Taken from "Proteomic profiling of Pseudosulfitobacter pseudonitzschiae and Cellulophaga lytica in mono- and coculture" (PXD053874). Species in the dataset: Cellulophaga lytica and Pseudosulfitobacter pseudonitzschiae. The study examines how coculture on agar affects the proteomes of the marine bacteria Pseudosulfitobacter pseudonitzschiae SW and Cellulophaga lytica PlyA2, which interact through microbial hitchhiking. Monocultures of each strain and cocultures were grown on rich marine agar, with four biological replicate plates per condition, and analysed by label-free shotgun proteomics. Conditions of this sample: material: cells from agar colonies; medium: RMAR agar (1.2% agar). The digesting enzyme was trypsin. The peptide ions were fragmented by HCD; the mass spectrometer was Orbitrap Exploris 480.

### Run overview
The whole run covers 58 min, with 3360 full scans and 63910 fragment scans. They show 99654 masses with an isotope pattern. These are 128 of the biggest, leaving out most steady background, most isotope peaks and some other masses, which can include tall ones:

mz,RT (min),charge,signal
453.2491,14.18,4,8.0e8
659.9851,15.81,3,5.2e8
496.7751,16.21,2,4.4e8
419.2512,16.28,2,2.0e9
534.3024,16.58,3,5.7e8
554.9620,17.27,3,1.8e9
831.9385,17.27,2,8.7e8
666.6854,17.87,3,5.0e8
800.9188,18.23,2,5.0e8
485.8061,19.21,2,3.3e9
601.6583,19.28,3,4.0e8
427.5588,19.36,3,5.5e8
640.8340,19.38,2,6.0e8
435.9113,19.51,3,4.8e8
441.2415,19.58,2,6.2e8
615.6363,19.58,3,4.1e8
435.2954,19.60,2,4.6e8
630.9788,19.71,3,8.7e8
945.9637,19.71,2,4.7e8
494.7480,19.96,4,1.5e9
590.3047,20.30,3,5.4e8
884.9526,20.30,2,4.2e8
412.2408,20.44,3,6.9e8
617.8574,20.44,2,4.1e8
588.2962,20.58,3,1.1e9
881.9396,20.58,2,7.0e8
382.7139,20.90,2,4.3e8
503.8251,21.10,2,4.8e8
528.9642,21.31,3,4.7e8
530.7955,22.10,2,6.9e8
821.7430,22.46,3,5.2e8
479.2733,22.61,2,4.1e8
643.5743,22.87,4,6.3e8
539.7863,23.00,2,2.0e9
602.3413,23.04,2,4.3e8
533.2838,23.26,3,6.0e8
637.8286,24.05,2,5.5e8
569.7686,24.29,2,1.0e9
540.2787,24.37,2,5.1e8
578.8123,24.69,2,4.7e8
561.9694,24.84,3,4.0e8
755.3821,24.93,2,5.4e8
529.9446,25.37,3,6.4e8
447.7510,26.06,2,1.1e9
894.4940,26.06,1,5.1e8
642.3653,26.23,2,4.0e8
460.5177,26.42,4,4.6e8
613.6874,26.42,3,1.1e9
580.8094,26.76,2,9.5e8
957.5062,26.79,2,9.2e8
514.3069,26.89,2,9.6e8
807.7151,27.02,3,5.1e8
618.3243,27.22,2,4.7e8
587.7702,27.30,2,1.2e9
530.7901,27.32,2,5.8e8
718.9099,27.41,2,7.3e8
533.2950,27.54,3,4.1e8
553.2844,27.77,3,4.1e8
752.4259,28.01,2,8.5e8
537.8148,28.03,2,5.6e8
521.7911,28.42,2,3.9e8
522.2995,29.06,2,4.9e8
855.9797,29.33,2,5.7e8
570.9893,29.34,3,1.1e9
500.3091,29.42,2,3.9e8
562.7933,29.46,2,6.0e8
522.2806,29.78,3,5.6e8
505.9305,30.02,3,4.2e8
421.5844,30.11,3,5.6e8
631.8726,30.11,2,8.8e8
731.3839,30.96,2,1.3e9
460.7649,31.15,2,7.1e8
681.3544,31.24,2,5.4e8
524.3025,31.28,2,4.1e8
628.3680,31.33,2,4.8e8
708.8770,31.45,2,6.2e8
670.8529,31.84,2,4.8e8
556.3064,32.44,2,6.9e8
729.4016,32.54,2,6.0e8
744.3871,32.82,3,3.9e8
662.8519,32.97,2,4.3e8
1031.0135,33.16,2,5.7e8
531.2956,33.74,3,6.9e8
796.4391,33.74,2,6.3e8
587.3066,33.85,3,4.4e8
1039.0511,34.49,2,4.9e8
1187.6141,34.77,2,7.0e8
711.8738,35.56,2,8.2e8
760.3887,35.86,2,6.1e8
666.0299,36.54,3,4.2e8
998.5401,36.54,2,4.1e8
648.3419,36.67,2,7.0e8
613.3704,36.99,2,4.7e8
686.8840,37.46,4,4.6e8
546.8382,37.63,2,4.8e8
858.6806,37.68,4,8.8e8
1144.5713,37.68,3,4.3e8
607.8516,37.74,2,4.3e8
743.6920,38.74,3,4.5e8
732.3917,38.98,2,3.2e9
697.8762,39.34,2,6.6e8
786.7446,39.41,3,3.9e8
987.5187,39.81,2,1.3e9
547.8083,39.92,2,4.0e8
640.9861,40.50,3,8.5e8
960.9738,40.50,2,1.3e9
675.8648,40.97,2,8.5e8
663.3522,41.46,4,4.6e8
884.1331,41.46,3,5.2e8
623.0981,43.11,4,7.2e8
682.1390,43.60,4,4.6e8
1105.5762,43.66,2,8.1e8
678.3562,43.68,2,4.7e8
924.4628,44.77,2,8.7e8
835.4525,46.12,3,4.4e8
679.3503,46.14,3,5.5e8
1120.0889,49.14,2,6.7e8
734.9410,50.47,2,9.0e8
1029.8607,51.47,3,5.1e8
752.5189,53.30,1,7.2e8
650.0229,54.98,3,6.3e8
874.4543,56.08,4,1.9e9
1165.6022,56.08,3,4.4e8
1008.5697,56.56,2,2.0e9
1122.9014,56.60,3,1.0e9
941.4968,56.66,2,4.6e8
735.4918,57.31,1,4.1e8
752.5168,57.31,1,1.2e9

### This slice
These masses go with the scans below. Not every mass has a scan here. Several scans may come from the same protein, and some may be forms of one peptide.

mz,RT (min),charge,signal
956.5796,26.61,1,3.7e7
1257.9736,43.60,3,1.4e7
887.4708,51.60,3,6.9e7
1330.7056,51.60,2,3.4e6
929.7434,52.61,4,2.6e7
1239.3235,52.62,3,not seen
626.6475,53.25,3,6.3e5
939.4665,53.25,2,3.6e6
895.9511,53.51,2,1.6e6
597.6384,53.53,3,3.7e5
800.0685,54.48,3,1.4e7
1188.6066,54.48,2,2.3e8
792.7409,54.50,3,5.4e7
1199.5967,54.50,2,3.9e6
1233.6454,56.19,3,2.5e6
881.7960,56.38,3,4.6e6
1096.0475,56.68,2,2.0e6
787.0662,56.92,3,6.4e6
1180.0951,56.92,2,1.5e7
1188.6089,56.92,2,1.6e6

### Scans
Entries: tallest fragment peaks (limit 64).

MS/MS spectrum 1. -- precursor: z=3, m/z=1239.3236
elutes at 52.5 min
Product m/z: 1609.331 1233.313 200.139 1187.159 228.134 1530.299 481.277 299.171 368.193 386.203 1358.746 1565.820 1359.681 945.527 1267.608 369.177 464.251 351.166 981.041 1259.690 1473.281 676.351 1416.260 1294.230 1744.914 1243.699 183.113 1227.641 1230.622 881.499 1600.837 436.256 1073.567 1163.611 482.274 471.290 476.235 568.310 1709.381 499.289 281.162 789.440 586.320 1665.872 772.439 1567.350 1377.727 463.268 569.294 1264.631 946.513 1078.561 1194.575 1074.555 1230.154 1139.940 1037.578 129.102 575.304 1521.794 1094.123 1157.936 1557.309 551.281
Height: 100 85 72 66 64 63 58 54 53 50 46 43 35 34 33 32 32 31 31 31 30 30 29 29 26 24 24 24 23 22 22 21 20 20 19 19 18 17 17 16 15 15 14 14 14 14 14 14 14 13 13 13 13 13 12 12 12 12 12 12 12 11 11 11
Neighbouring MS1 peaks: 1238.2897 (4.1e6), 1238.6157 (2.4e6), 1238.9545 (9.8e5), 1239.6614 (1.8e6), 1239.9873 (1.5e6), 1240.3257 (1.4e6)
Peaks accounted for: 476.24 y4, 575.30 y5, 676.35 y6, 789.44 y7, 945.53 y9, 1259.69 y12, 1358.75 y13, 772.44 y15²⁺, 881.50 y17²⁺, 981.04 y19²⁺, 1037.58 y20²⁺, 1094.12 y21²⁺, 1187.16 y23²⁺, 1243.70 y24²⁺, 1294.23 y25²⁺, 1416.26 y27²⁺, 1473.28 y28²⁺, 1530.30 y29²⁺, 1565.82 y30²⁺, 1609.33 y31²⁺, 1665.87 y32²⁺, 1709.38 y33²⁺, 1744.91 y34²⁺, 1163.61 y34³⁺, 228.13 b2, 299.17 b3, 386.20 b4, 499.29 b5, 586.32 b6, 129.10 y1-H2O, 1521.79 y29-NH3²⁺, 1557.31 y30-NH3²⁺, 1600.84 y31-NH3²⁺, 281.16 b3-H2O, 368.19 b4-H2O, 369.18 b4-NH3, 481.28 b5-H2O, 568.31 b6-H2O, 569.29 b6-NH3, 200.14 a2, 471.29 a5, 1233.31 precursor-H2O³⁺
Proposed sequence: QVASISANNDETIGELIAQAFGKVGKEGVITVEEAK
Conf.: 99%

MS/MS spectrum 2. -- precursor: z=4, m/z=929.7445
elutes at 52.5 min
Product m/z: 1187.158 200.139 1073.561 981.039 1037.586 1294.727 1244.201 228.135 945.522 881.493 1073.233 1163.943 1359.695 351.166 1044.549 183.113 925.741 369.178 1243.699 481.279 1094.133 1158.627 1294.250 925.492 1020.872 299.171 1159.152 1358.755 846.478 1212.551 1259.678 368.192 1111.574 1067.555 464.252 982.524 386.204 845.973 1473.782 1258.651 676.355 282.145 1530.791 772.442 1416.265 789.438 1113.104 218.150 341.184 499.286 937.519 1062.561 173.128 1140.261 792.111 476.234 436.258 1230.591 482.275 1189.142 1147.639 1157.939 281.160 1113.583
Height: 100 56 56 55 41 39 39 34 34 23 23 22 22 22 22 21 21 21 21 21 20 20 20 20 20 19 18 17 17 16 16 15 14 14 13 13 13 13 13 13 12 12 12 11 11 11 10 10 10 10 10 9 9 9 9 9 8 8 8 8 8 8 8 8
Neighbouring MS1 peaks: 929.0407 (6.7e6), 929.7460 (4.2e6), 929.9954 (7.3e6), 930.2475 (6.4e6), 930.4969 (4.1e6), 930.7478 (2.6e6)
Same neutral mass as scan 1, in a different charge state and at about the same time. The peaks in common include scan 1's y15²⁺, y17²⁺, y19²⁺, y20²⁺, y21²⁺, y23²⁺, y24²⁺ and y27²⁺.
Peaks accounted for: 218.15 y2, 476.23 y4, 676.36 y6, 789.44 y7, 945.52 y9, 1259.68 y12, 1358.76 y13, 772.44 y15²⁺, 845.97 y16²⁺, 881.49 y17²⁺, 981.04 y19²⁺, 1037.59 y20²⁺, 1094.13 y21²⁺, 1187.16 y23²⁺, 1243.70 y24²⁺, 1416.27 y27²⁺, 982.52 y28³⁺, 1073.23 y31³⁺, 228.14 b2, 299.17 b3, 386.20 b4, 499.29 b5, 281.16 b3-H2O, 282.15 b3-NH3, 368.19 b4-H2O, 369.18 b4-NH3, 481.28 b5-H2O, 1212.55 b12-H2O, 200.14 a2, 925.49 precursor-NH3⁴⁺, 846.48 y16²⁺ isotope, 925.74 precursor-NH3⁴⁺ isotope, 1073.56 y31³⁺ isotope, 1244.20 y24²⁺ isotope
Proposed sequence: QVASISANNDETIGELIAQAFGKVGKEGVITVEEAK
Conf.: 99%

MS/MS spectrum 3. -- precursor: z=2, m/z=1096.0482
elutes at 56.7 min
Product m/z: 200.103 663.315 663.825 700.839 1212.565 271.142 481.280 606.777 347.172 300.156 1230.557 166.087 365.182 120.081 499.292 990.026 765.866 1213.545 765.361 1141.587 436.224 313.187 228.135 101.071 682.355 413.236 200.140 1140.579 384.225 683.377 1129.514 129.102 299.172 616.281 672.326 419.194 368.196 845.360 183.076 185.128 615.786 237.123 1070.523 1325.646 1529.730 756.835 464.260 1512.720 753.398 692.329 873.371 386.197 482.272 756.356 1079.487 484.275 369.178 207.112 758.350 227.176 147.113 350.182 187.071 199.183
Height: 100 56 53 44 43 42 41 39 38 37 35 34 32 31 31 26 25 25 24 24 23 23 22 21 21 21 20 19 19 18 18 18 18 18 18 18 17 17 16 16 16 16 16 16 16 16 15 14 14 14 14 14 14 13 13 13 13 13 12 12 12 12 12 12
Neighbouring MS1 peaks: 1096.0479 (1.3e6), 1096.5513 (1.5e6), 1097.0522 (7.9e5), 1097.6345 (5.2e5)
Against scan 2, the neutral mass is about 1524.87 Da lighter. Shared peaks include scan 2's b2, b3, b4 and b5.
Peaks accounted for: 166.09 y1, 237.12 y2, 365.18 y3, 436.22 y4, 228.14 b2, 299.17 b3, 386.20 b4, 499.29 b5, 1129.51 b11, 1230.56 b12, 1529.73 b15, 347.17 y3-H2O, 419.19 y4-NH3, 368.20 b4-H2O, 369.18 b4-NH3, 481.28 b5-H2O, 753.40 b8-H2O, 1212.57 b12-H2O, 1213.55 b12-NH3, 1325.65 b13-H2O, 101.07 a1, 200.14 a2, 271.14 internal AQA, 300.16 internal IGE, 313.19 internal IAQ, 384.23 internal IAQA, 120.08 imm(F)
Proposed sequence: QVASISANNDETIGELIAQAF
Conf.: 99%

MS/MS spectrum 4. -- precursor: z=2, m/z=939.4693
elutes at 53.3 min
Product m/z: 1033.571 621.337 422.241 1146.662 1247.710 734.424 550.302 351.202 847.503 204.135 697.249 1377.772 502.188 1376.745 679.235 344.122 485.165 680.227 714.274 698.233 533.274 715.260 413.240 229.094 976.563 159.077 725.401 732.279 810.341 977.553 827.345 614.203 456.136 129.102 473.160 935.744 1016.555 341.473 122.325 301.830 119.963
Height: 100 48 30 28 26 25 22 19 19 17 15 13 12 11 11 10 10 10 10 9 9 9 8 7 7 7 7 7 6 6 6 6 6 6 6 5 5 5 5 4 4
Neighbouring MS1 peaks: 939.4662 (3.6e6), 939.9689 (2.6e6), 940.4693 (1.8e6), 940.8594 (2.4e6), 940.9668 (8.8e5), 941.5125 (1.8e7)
Peaks accounted for: 204.14 y2, 351.20 y3, 422.24 y4, 550.30 y5, 621.34 y6, 734.42 y7, 847.50 y8, 976.56 y9, 1033.57 y10, 1146.66 y11, 1247.71 y12, 1376.75 y13, 159.08 b2, 502.19 b5, 732.28 b7, 129.10 y1-H2O, 533.27 y5-NH3, 1016.56 y10-NH3, 485.17 b5-NH3, 614.20 b6-NH3, 714.27 b7-H2O, 715.26 b7-NH3, 827.35 b8-H2O, 229.09 internal NN, 344.12 internal NND, 413.24 internal IGEL
Proposed sequence: SANNDETIGELIAQAFGK
Conf.: 99%

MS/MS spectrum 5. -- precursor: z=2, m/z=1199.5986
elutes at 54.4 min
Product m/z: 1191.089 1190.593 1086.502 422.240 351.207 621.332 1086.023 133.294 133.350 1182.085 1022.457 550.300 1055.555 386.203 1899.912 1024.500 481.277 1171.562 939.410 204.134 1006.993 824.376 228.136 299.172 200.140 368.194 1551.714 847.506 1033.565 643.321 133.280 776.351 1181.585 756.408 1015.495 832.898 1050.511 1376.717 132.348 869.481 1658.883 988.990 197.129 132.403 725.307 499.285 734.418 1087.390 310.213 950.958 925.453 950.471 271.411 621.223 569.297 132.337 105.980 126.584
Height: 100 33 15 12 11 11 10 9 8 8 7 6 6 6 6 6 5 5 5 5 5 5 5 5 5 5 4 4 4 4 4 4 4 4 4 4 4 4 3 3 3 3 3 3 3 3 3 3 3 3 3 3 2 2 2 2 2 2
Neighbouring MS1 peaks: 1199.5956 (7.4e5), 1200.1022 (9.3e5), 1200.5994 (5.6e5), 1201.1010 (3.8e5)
Relative to scan 3, the neutral mass is about 207.10 Da heavier. Recurring here: that scan's b2, b3, b4 and b5.
Peaks accounted for: 204.13 y2, 351.21 y3, 422.24 y4, 550.30 y5, 621.33 y6, 734.42 y7, 847.51 y8, 1033.57 y10, 1376.72 y13, 1899.91 y18, 950.47 y18²⁺, 1006.99 y19²⁺, 1050.51 y20²⁺, 1086.02 y21²⁺, 228.14 b2, 299.17 b3, 386.20 b4, 499.29 b5, 1022.46 b10, 1551.71 b15, 368.19 b4-H2O, 481.28 b5-H2O, 569.30 b6-NH3, 200.14 a2, 1190.59 precursor-H2O²⁺, 1191.09 precursor-NH3²⁺
Proposed sequence: QVASISANNDETIGELIAQAFGK with a sodium ion in place of a proton (+21.982 Da); the site is not settled
Conf.: 90%

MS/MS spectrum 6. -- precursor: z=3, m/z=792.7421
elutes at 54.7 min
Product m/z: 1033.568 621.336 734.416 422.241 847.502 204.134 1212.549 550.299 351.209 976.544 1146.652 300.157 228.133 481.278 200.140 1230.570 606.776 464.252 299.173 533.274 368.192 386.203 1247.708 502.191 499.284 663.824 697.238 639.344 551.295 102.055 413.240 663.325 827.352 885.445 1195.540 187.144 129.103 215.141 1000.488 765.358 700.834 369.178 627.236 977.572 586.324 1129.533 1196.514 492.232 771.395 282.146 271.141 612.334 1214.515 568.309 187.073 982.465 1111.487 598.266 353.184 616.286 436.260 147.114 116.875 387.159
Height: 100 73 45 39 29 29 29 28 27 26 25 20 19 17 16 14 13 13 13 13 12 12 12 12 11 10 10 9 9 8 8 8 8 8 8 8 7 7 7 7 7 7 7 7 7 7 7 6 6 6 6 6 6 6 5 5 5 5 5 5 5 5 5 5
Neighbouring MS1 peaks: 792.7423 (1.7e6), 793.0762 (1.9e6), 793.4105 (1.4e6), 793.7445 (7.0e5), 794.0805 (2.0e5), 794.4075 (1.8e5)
Relative to scan 5, this peptide measures about 21.98 Da lighter. Recurring here: scan 5's y2, y3, y4, y5, y6, y7, y8 and y10. Moved by the same mass: scan 5's b10 to 1000.49.
Peaks accounted for: 147.11 y1, 204.13 y2, 351.21 y3, 422.24 y4, 550.30 y5, 621.34 y6, 734.42 y7, 847.50 y8, 976.54 y9, 1033.57 y10, 1146.65 y11, 1247.71 y12, 228.13 b2, 299.17 b3, 386.20 b4, 499.28 b5, 586.32 b6, 771.40 b8, 885.45 b9, 1000.49 b10, 1129.53 b11, 1230.57 b12, 129.10 y1-H2O, 533.27 y5-NH3, 282.15 b3-NH3, 368.19 b4-H2O, 369.18 b4-NH3, 481.28 b5-H2O, 568.31 b6-H2O, 639.34 b7-H2O, 982.47 b10-H2O, 1111.49 b11-H2O, 1212.55 b12-H2O, 200.14 a2, 187.07 internal GE, 187.14 internal TI-CO, 215.14 internal TI, 271.14 internal AQA, 300.16 internal IGE, 413.24 internal IGEL, 102.06 imm(E)
Proposed sequence: QVASISANNDETIGELIAQAFGK
Conf.: 99%

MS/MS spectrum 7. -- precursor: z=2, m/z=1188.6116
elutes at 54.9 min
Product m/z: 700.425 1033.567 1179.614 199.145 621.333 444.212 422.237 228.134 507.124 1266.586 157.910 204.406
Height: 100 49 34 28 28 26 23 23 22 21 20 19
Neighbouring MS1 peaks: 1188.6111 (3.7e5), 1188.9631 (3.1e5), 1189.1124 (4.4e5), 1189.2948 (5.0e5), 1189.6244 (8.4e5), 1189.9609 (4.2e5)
The same neutral mass as scan 6, in a different charge state and at about the same time. Shared peaks include scan 6's b2, y4, y6 and y10.
Peaks accounted for: 422.24 y4, 621.33 y6, 1033.57 y10, 228.13 b2, 1179.61 precursor-H2O²⁺
Proposed sequence: QVASISANNDETIGELIAQAFGK
Conf.: 60%

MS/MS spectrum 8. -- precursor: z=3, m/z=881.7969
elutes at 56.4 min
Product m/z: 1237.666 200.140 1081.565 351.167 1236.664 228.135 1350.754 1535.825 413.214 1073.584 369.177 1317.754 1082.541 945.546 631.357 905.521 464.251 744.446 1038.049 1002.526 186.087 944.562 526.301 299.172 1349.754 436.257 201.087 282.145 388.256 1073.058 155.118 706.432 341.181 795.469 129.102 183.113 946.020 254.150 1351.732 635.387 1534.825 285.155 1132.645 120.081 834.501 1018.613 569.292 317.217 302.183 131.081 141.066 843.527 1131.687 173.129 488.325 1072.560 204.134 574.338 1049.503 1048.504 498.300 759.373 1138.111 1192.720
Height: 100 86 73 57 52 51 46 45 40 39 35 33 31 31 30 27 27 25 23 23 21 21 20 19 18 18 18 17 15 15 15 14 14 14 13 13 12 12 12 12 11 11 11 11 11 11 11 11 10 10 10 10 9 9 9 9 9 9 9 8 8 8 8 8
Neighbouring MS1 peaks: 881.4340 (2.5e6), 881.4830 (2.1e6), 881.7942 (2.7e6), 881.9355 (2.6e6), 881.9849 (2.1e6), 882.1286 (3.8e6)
Peaks accounted for: 204.13 y2, 488.33 y5, 635.39 y6, 706.43 y7, 905.52 y9, 1018.61 y10, 1131.69 y11, 1317.75 y13, 1002.53 y19²⁺, 1038.05 y20²⁺, 1081.57 y21²⁺, 1138.11 y22²⁺, 282.15 b3, 369.18 b4, 569.29 b6, 129.10 y1-H2O, 1072.56 y21-H2O²⁺, 1073.06 y21-NH3²⁺, 351.17 b4-H2O, 464.25 b5-H2O, 183.11 a2, 254.15 a3, 341.18 a4, 120.08 imm(F)
Proposed sequence: [Gln->pyro-Glu]-QVASISANNDETIGELIAQAFGKVGK
Conf.: 99%

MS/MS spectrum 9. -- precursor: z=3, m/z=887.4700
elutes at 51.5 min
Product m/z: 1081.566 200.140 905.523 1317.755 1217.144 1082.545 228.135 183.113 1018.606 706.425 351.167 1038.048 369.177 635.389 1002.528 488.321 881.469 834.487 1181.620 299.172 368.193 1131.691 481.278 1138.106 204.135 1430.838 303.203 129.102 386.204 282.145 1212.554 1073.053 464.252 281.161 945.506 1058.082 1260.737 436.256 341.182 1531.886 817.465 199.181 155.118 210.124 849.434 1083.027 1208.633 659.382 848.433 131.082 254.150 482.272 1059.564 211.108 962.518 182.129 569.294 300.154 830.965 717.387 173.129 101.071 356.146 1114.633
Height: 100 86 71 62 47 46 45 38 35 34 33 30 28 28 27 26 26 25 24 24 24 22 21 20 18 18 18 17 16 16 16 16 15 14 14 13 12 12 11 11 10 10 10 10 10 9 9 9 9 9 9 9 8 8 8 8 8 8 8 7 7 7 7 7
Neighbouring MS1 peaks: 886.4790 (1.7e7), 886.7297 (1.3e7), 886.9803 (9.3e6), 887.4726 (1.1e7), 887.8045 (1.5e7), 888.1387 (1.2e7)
Against scan 8, the neutral mass is about 17.02 Da heavier. Shared peaks include scan 8's y9, y10, y11, y13, y19²⁺, y20²⁺, y21²⁺ and y22²⁺. Moved by the same mass: scan 8's b3 to 299.17, b4 to 386.20.
Peaks accounted for: 204.14 y2, 303.20 y3, 488.32 y5, 635.39 y6, 706.43 y7, 834.49 y8, 905.52 y9, 1018.61 y10, 1131.69 y11, 1260.74 y12, 1317.76 y13, 659.38 y13²⁺, 1430.84 y14, 1531.89 y15, 830.97 y16²⁺, 945.51 y18²⁺, 1002.53 y19²⁺, 1038.05 y20²⁺, 1081.57 y21²⁺, 1138.11 y22²⁺, 1181.62 y23²⁺, 1217.14 y24²⁺, 228.14 b2, 299.17 b3, 386.20 b4, 129.10 y1-H2O, 817.47 y8-NH3, 1073.05 y21-NH3²⁺, 1208.63 y24-NH3²⁺, 210.12 b2-H2O, 211.11 b2-NH3, 281.16 b3-H2O, 282.15 b3-NH3, 368.19 b4-H2O, 369.18 b4-NH3, 481.28 b5-H2O, 569.29 b6-NH3, 1212.55 b12-H2O, 101.07 a1, 200.14 a2, 881.47 precursor-H2O³⁺, 300.15 internal IGE
Proposed sequence: QVASISANNDETIGELIAQAFGKVGK
Conf.: 99%

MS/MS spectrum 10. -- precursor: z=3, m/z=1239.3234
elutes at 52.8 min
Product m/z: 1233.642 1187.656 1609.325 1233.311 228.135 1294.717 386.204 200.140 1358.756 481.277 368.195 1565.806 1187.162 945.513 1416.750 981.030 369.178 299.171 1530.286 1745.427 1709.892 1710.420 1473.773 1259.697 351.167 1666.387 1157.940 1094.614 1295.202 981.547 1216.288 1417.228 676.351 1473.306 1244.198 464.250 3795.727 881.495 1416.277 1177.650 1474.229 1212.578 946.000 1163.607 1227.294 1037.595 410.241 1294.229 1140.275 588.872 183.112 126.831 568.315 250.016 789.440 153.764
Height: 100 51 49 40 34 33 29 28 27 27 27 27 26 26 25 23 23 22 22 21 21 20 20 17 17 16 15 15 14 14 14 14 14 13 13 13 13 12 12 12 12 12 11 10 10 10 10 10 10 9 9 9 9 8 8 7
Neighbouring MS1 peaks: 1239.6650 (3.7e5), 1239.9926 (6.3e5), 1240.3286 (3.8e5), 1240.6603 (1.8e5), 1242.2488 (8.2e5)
Same neutral mass as scan 2, at another charge and at about the same time. Shared peaks include scan 2's y9, y12, y13, y17²⁺, y19²⁺, y20²⁺, y23²⁺ and y27²⁺.
Peaks accounted for: 676.35 y6, 789.44 y7, 945.51 y9, 1259.70 y12, 1358.76 y13, 881.50 y17²⁺, 981.03 y19²⁺, 1037.60 y20²⁺, 1187.16 y23²⁺, 1294.23 y25²⁺, 1416.28 y27²⁺, 1473.31 y28²⁺, 1530.29 y29²⁺, 1565.81 y30²⁺, 1609.33 y31²⁺, 1163.61 y34³⁺, 228.14 b2, 299.17 b3, 386.20 b4, 368.20 b4-H2O, 369.18 b4-NH3, 481.28 b5-H2O, 568.32 b6-H2O, 200.14 a2, 1233.31 precursor-H2O³⁺, 1233.64 precursor-NH3³⁺, 1187.66 y23²⁺ isotope
Proposed sequence: QVASISANNDETIGELIAQAFGKVGKEGVITVEEAK
Conf.: 99%

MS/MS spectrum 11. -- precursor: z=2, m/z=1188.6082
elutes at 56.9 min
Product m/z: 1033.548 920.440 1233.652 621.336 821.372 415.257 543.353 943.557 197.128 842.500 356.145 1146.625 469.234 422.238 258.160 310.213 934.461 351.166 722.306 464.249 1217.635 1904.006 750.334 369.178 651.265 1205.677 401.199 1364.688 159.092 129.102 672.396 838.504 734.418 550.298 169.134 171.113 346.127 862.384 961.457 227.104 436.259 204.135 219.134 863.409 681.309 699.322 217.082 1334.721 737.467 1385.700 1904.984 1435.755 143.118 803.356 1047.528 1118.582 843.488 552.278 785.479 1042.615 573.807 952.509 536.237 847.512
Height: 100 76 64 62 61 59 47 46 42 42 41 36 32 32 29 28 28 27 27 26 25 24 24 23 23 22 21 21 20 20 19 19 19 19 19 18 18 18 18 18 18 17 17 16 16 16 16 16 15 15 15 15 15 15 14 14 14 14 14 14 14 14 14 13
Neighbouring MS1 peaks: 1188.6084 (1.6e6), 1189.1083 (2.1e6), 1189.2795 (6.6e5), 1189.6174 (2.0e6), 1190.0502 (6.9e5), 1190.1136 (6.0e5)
Same neutral mass as scan 6, in a different charge state, but 2 min later. Shared peaks include that scan's y2, y4, y5, y6, y7, y8 and y10.
Peaks accounted for: 204.14 y2, 422.24 y4, 550.30 y5, 621.34 y6, 734.42 y7, 847.51 y8, 1033.55 y10, 129.10 y1-H2O, 369.18 b4-NH3
Proposed sequence: QVASISANNDETIGELIAQAFGK
Conf.: 90%

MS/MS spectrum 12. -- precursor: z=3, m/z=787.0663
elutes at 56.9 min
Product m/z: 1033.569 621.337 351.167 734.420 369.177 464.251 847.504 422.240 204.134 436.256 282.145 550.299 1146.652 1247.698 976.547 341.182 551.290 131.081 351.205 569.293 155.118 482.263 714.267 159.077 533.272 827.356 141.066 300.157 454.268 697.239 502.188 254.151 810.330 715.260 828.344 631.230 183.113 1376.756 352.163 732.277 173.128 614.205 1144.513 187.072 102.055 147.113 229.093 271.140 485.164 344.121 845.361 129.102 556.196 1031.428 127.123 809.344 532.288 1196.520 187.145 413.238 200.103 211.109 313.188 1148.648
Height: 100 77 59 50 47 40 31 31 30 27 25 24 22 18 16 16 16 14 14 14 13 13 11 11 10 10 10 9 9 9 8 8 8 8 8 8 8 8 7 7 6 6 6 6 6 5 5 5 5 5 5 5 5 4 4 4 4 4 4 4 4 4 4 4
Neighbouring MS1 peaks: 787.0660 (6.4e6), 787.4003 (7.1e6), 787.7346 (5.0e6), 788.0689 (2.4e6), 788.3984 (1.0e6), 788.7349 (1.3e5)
Relative to scan 11, this peptide measures about 17.02 Da lighter. The peaks in common include scan 11's y2, y4, y5, y6, y7, y8 and y10.
Peaks accounted for: 147.11 y1, 204.13 y2, 351.21 y3, 422.24 y4, 550.30 y5, 621.34 y6, 734.42 y7, 847.50 y8, 976.55 y9, 1033.57 y10, 1146.65 y11, 1247.70 y12, 211.11 b2, 282.15 b3, 369.18 b4, 482.26 b5, 569.29 b6, 129.10 y1-H2O, 533.27 y5-NH3, 351.17 b4-H2O, 464.25 b5-H2O, 183.11 a2, 254.15 a3, 341.18 a4, 454.27 a5, 131.08 internal AS-CO, 141.07 internal AS-H2O, 159.08 internal AS, 187.07 internal GE, 200.10 internal AQ, 229.09 internal NN, 271.14 internal AQA, 300.16 internal IGE, 313.19 internal IAQ, 344.12 internal NND, 413.24 internal IGEL, 102.06 imm(E)
Proposed sequence: [Gln->pyro-Glu]-QVASISANNDETIGELIAQAFGK
Conf.: 99%

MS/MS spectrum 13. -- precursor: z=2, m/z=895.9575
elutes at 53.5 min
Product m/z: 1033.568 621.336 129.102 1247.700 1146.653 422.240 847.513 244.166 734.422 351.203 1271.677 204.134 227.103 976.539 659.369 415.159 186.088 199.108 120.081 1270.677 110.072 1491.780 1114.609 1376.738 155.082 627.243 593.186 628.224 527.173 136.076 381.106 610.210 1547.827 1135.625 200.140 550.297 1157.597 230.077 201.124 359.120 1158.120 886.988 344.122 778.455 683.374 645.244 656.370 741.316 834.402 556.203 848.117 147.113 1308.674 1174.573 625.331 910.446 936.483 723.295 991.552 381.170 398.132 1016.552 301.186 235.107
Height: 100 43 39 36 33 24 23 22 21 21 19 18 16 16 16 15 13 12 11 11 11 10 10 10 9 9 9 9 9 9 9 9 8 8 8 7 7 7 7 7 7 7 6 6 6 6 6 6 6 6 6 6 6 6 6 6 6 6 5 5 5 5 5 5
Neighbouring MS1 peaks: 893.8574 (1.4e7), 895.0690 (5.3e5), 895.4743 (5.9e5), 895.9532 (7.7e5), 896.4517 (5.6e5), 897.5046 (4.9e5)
Compared with scan 4, this peptide measures about 87.02 Da lighter. Shared peaks include scan 4's y5, y6, y7, y8, y10, y11, y12 and y13. Moved by the same mass: scan 4's b5 to 415.16 (b4 here), b7 to 645.24 (b6 here).
Peaks accounted for: 147.11 y1, 204.13 y2, 351.20 y3, 422.24 y4, 550.30 y5, 621.34 y6, 734.42 y7, 847.51 y8, 976.54 y9, 1033.57 y10, 1146.65 y11, 1247.70 y12, 1376.74 y13, 1491.78 y14, 186.09 b2, 415.16 b4, 645.24 b6, 129.10 y1-H2O, 1016.55 y10-NH3, 398.13 b4-NH3, 527.17 b5-NH3, 627.24 b6-H2O, 628.22 b6-NH3, 741.32 b7-NH3, 230.08 internal ND, 344.12 internal NND, 359.12 internal NDE, 120.08 imm(F)
Proposed sequence: ANNDETIGELIAQAFGK
Conf.: 90%

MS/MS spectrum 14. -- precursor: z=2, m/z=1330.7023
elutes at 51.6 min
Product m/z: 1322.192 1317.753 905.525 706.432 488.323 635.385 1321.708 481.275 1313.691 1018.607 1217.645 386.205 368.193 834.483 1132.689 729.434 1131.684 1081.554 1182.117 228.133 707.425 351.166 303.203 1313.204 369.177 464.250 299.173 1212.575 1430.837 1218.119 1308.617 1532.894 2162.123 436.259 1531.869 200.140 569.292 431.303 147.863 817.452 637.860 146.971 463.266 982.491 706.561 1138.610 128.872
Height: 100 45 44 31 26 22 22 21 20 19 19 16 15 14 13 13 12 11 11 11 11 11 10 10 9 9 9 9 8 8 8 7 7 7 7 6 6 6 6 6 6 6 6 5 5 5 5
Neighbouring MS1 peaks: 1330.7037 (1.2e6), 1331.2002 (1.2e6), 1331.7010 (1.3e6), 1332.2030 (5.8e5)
The same neutral mass as scan 9, at another charge and at about the same time. Shared peaks include scan 9's y8, y9, y10, y11, y13, y14, y15 and y21²⁺.
Peaks accounted for: 303.20 y3, 431.30 y4, 488.32 y5, 635.39 y6, 706.43 y7, 834.48 y8, 905.53 y9, 1018.61 y10, 1131.68 y11, 1317.75 y13, 1430.84 y14, 1531.87 y15, 2162.12 y21, 1081.55 y21²⁺, 228.13 b2, 299.17 b3, 386.21 b4, 817.45 y8-NH3, 368.19 b4-H2O, 369.18 b4-NH3, 481.28 b5-H2O, 569.29 b6-NH3, 200.14 a2, 1321.71 precursor-H2O²⁺, 1322.19 precursor-NH3²⁺, 1132.69 y11 isotope
Proposed sequence: QVASISANNDETIGELIAQAFGKVGK
Conf.: 99%

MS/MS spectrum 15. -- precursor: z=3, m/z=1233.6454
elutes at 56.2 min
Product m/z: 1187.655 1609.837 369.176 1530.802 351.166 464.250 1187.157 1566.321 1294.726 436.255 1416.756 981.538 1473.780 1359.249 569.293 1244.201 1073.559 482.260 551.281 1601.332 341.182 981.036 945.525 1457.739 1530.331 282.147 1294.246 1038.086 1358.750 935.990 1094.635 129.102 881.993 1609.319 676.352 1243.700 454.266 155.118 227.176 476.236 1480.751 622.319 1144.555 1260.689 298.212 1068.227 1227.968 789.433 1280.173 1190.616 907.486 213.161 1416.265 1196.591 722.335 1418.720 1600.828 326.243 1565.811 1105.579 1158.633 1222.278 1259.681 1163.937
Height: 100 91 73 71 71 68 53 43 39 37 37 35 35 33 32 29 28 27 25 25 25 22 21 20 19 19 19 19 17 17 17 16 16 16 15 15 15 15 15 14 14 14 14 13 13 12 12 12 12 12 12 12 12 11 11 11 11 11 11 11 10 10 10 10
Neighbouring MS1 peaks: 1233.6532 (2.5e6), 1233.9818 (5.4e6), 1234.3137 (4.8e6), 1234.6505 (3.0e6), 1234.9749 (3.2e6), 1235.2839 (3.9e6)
Against scan 10, this peptide measures about 17.03 Da lighter. Recurring here: scan 10's y9, y12, y13, y19²⁺, y23²⁺, y27²⁺, y30²⁺ and y31²⁺. Shifted by that mass: scan 10's b4 to 369.18.
Peaks accounted for: 476.24 y4, 676.35 y6, 789.43 y7, 945.53 y9, 1259.68 y12, 1358.75 y13, 981.04 y19²⁺, 1158.63 y22²⁺, 1187.16 y23²⁺, 1243.70 y24²⁺, 1416.27 y27²⁺, 1565.81 y30²⁺, 1609.32 y31²⁺, 282.15 b3, 369.18 b4, 482.26 b5, 569.29 b6, 129.10 y1-H2O, 1600.83 y31-NH3²⁺, 351.17 b4-H2O, 464.25 b5-H2O, 551.28 b6-H2O, 622.32 b7-H2O, 341.18 a4, 454.27 a5, 1227.97 precursor-NH3³⁺, 298.21 internal LIA, 981.54 y19²⁺ isotope, 1187.66 y23²⁺ isotope, 1244.20 y24²⁺ isotope, 1260.69 y12 isotope, 1416.76 y27²⁺ isotope, 1601.33 y31-NH3²⁺ isotope
Proposed sequence: [Gln->pyro-Glu]-QVASISANNDETIGELIAQAFGKVGKEGVITVEEAK
Conf.: 90%

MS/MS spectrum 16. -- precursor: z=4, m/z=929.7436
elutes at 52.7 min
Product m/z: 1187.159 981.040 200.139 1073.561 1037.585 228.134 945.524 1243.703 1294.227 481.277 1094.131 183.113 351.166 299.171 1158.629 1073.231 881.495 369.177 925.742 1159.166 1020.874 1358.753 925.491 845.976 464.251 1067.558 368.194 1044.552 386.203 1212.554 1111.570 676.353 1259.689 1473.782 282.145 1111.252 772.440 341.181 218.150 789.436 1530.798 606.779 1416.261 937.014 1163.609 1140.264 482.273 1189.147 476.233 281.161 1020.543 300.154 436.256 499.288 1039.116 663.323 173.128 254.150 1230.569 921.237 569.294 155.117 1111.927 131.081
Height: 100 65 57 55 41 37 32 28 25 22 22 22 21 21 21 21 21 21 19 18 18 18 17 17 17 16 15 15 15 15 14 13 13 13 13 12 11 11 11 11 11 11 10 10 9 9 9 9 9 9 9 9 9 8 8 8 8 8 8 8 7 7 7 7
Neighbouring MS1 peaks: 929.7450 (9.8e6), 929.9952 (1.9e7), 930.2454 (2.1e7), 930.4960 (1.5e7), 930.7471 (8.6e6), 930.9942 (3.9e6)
The same neutral mass as scan 10, in a different charge state and at about the same time. The peaks in common include scan 10's y13, y17²⁺, y19²⁺, y20²⁺, y23²⁺, y25²⁺, y27²⁺ and y34³⁺.
Peaks accounted for: 218.15 y2, 476.23 y4, 676.35 y6, 789.44 y7, 945.52 y9, 1259.69 y12, 1358.75 y13, 772.44 y15²⁺, 845.98 y16²⁺, 881.50 y17²⁺, 981.04 y19²⁺, 1037.59 y20²⁺, 1094.13 y21²⁺, 1187.16 y23²⁺, 1243.70 y24²⁺, 1294.23 y25²⁺, 1416.26 y27²⁺, 1020.54 y29³⁺, 1073.23 y31³⁺, 1163.61 y34³⁺, 228.13 b2, 299.17 b3, 386.20 b4, 499.29 b5, 1230.57 b12, 937.01 y18-NH3²⁺, 281.16 b3-H2O, 282.15 b3-NH3, 368.19 b4-H2O, 369.18 b4-NH3, 481.28 b5-H2O, 569.29 b6-NH3, 1212.55 b12-H2O, 200.14 a2, 925.49 precursor-NH3⁴⁺, 300.15 internal IGE, 925.74 precursor-NH3⁴⁺ isotope, 1020.87 y29³⁺ isotope, 1073.56 y31³⁺ isotope
Proposed sequence: QVASISANNDETIGELIAQAFGKVGKEGVITVEEAK
Conf.: 99%

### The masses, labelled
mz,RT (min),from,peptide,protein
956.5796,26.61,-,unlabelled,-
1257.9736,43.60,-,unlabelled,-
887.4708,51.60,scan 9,QVASISANNDETIGELIAQAFGKVGK,groEL
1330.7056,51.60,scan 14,QVASISANNDETIGELIAQAFGKVGK,groEL
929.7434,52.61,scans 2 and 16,QVASISANNDETIGELIAQAFGKVGKEGVITVEEAK,groEL
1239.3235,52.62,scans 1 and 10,QVASISANNDETIGELIAQAFGKVGKEGVITVEEAK,groEL
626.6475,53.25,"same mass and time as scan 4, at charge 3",SANNDETIGELIAQAFGK,groEL
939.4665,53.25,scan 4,SANNDETIGELIAQAFGK,groEL
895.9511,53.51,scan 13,ANNDETIGELIAQAFGK,groEL
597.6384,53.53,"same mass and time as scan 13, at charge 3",ANNDETIGELIAQAFGK,groEL
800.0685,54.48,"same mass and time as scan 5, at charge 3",QVASISANNDETIGELIAQAFGK with a sodium ion in place of a proton (+21.982 Da); the site is not settled,groEL
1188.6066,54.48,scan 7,QVASISANNDETIGELIAQAFGK (uncertain),"groEL, if the peptide is right"
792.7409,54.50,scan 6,QVASISANNDETIGELIAQAFGK,groEL
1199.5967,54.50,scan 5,"QVASISANNDETIGELIAQAFGK, carrying a sodium ion in place of a proton (+21.982 Da) at an undetermined site",groEL
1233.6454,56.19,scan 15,[Gln->pyro-Glu]-QVASISANNDETIGELIAQAFGKVGKEGVITVEEAK,groEL
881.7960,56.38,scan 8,[Gln->pyro-Glu]-QVASISANNDETIGELIAQAFGKVGK,groEL
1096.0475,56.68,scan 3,QVASISANNDETIGELIAQAF,groEL
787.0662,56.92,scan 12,[Gln->pyro-Glu]-QVASISANNDETIGELIAQAFGK,groEL
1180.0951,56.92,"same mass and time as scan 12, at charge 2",[Gln->pyro-Glu]-QVASISANNDETIGELIAQAFGK,groEL
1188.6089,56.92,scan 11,QVASISANNDETIGELIAQAFGK,groEL

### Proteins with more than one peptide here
- Scans 1, 2, 3, 4, 5, 6, 8, 9, 10, 11, 12, 13, 14, 15 and 16: 6 peptides of Chaperonin GroEL (groEL, F0RCC5). These scans cover residues 146-181 of its 544 residues. Scan 7 may belong here too.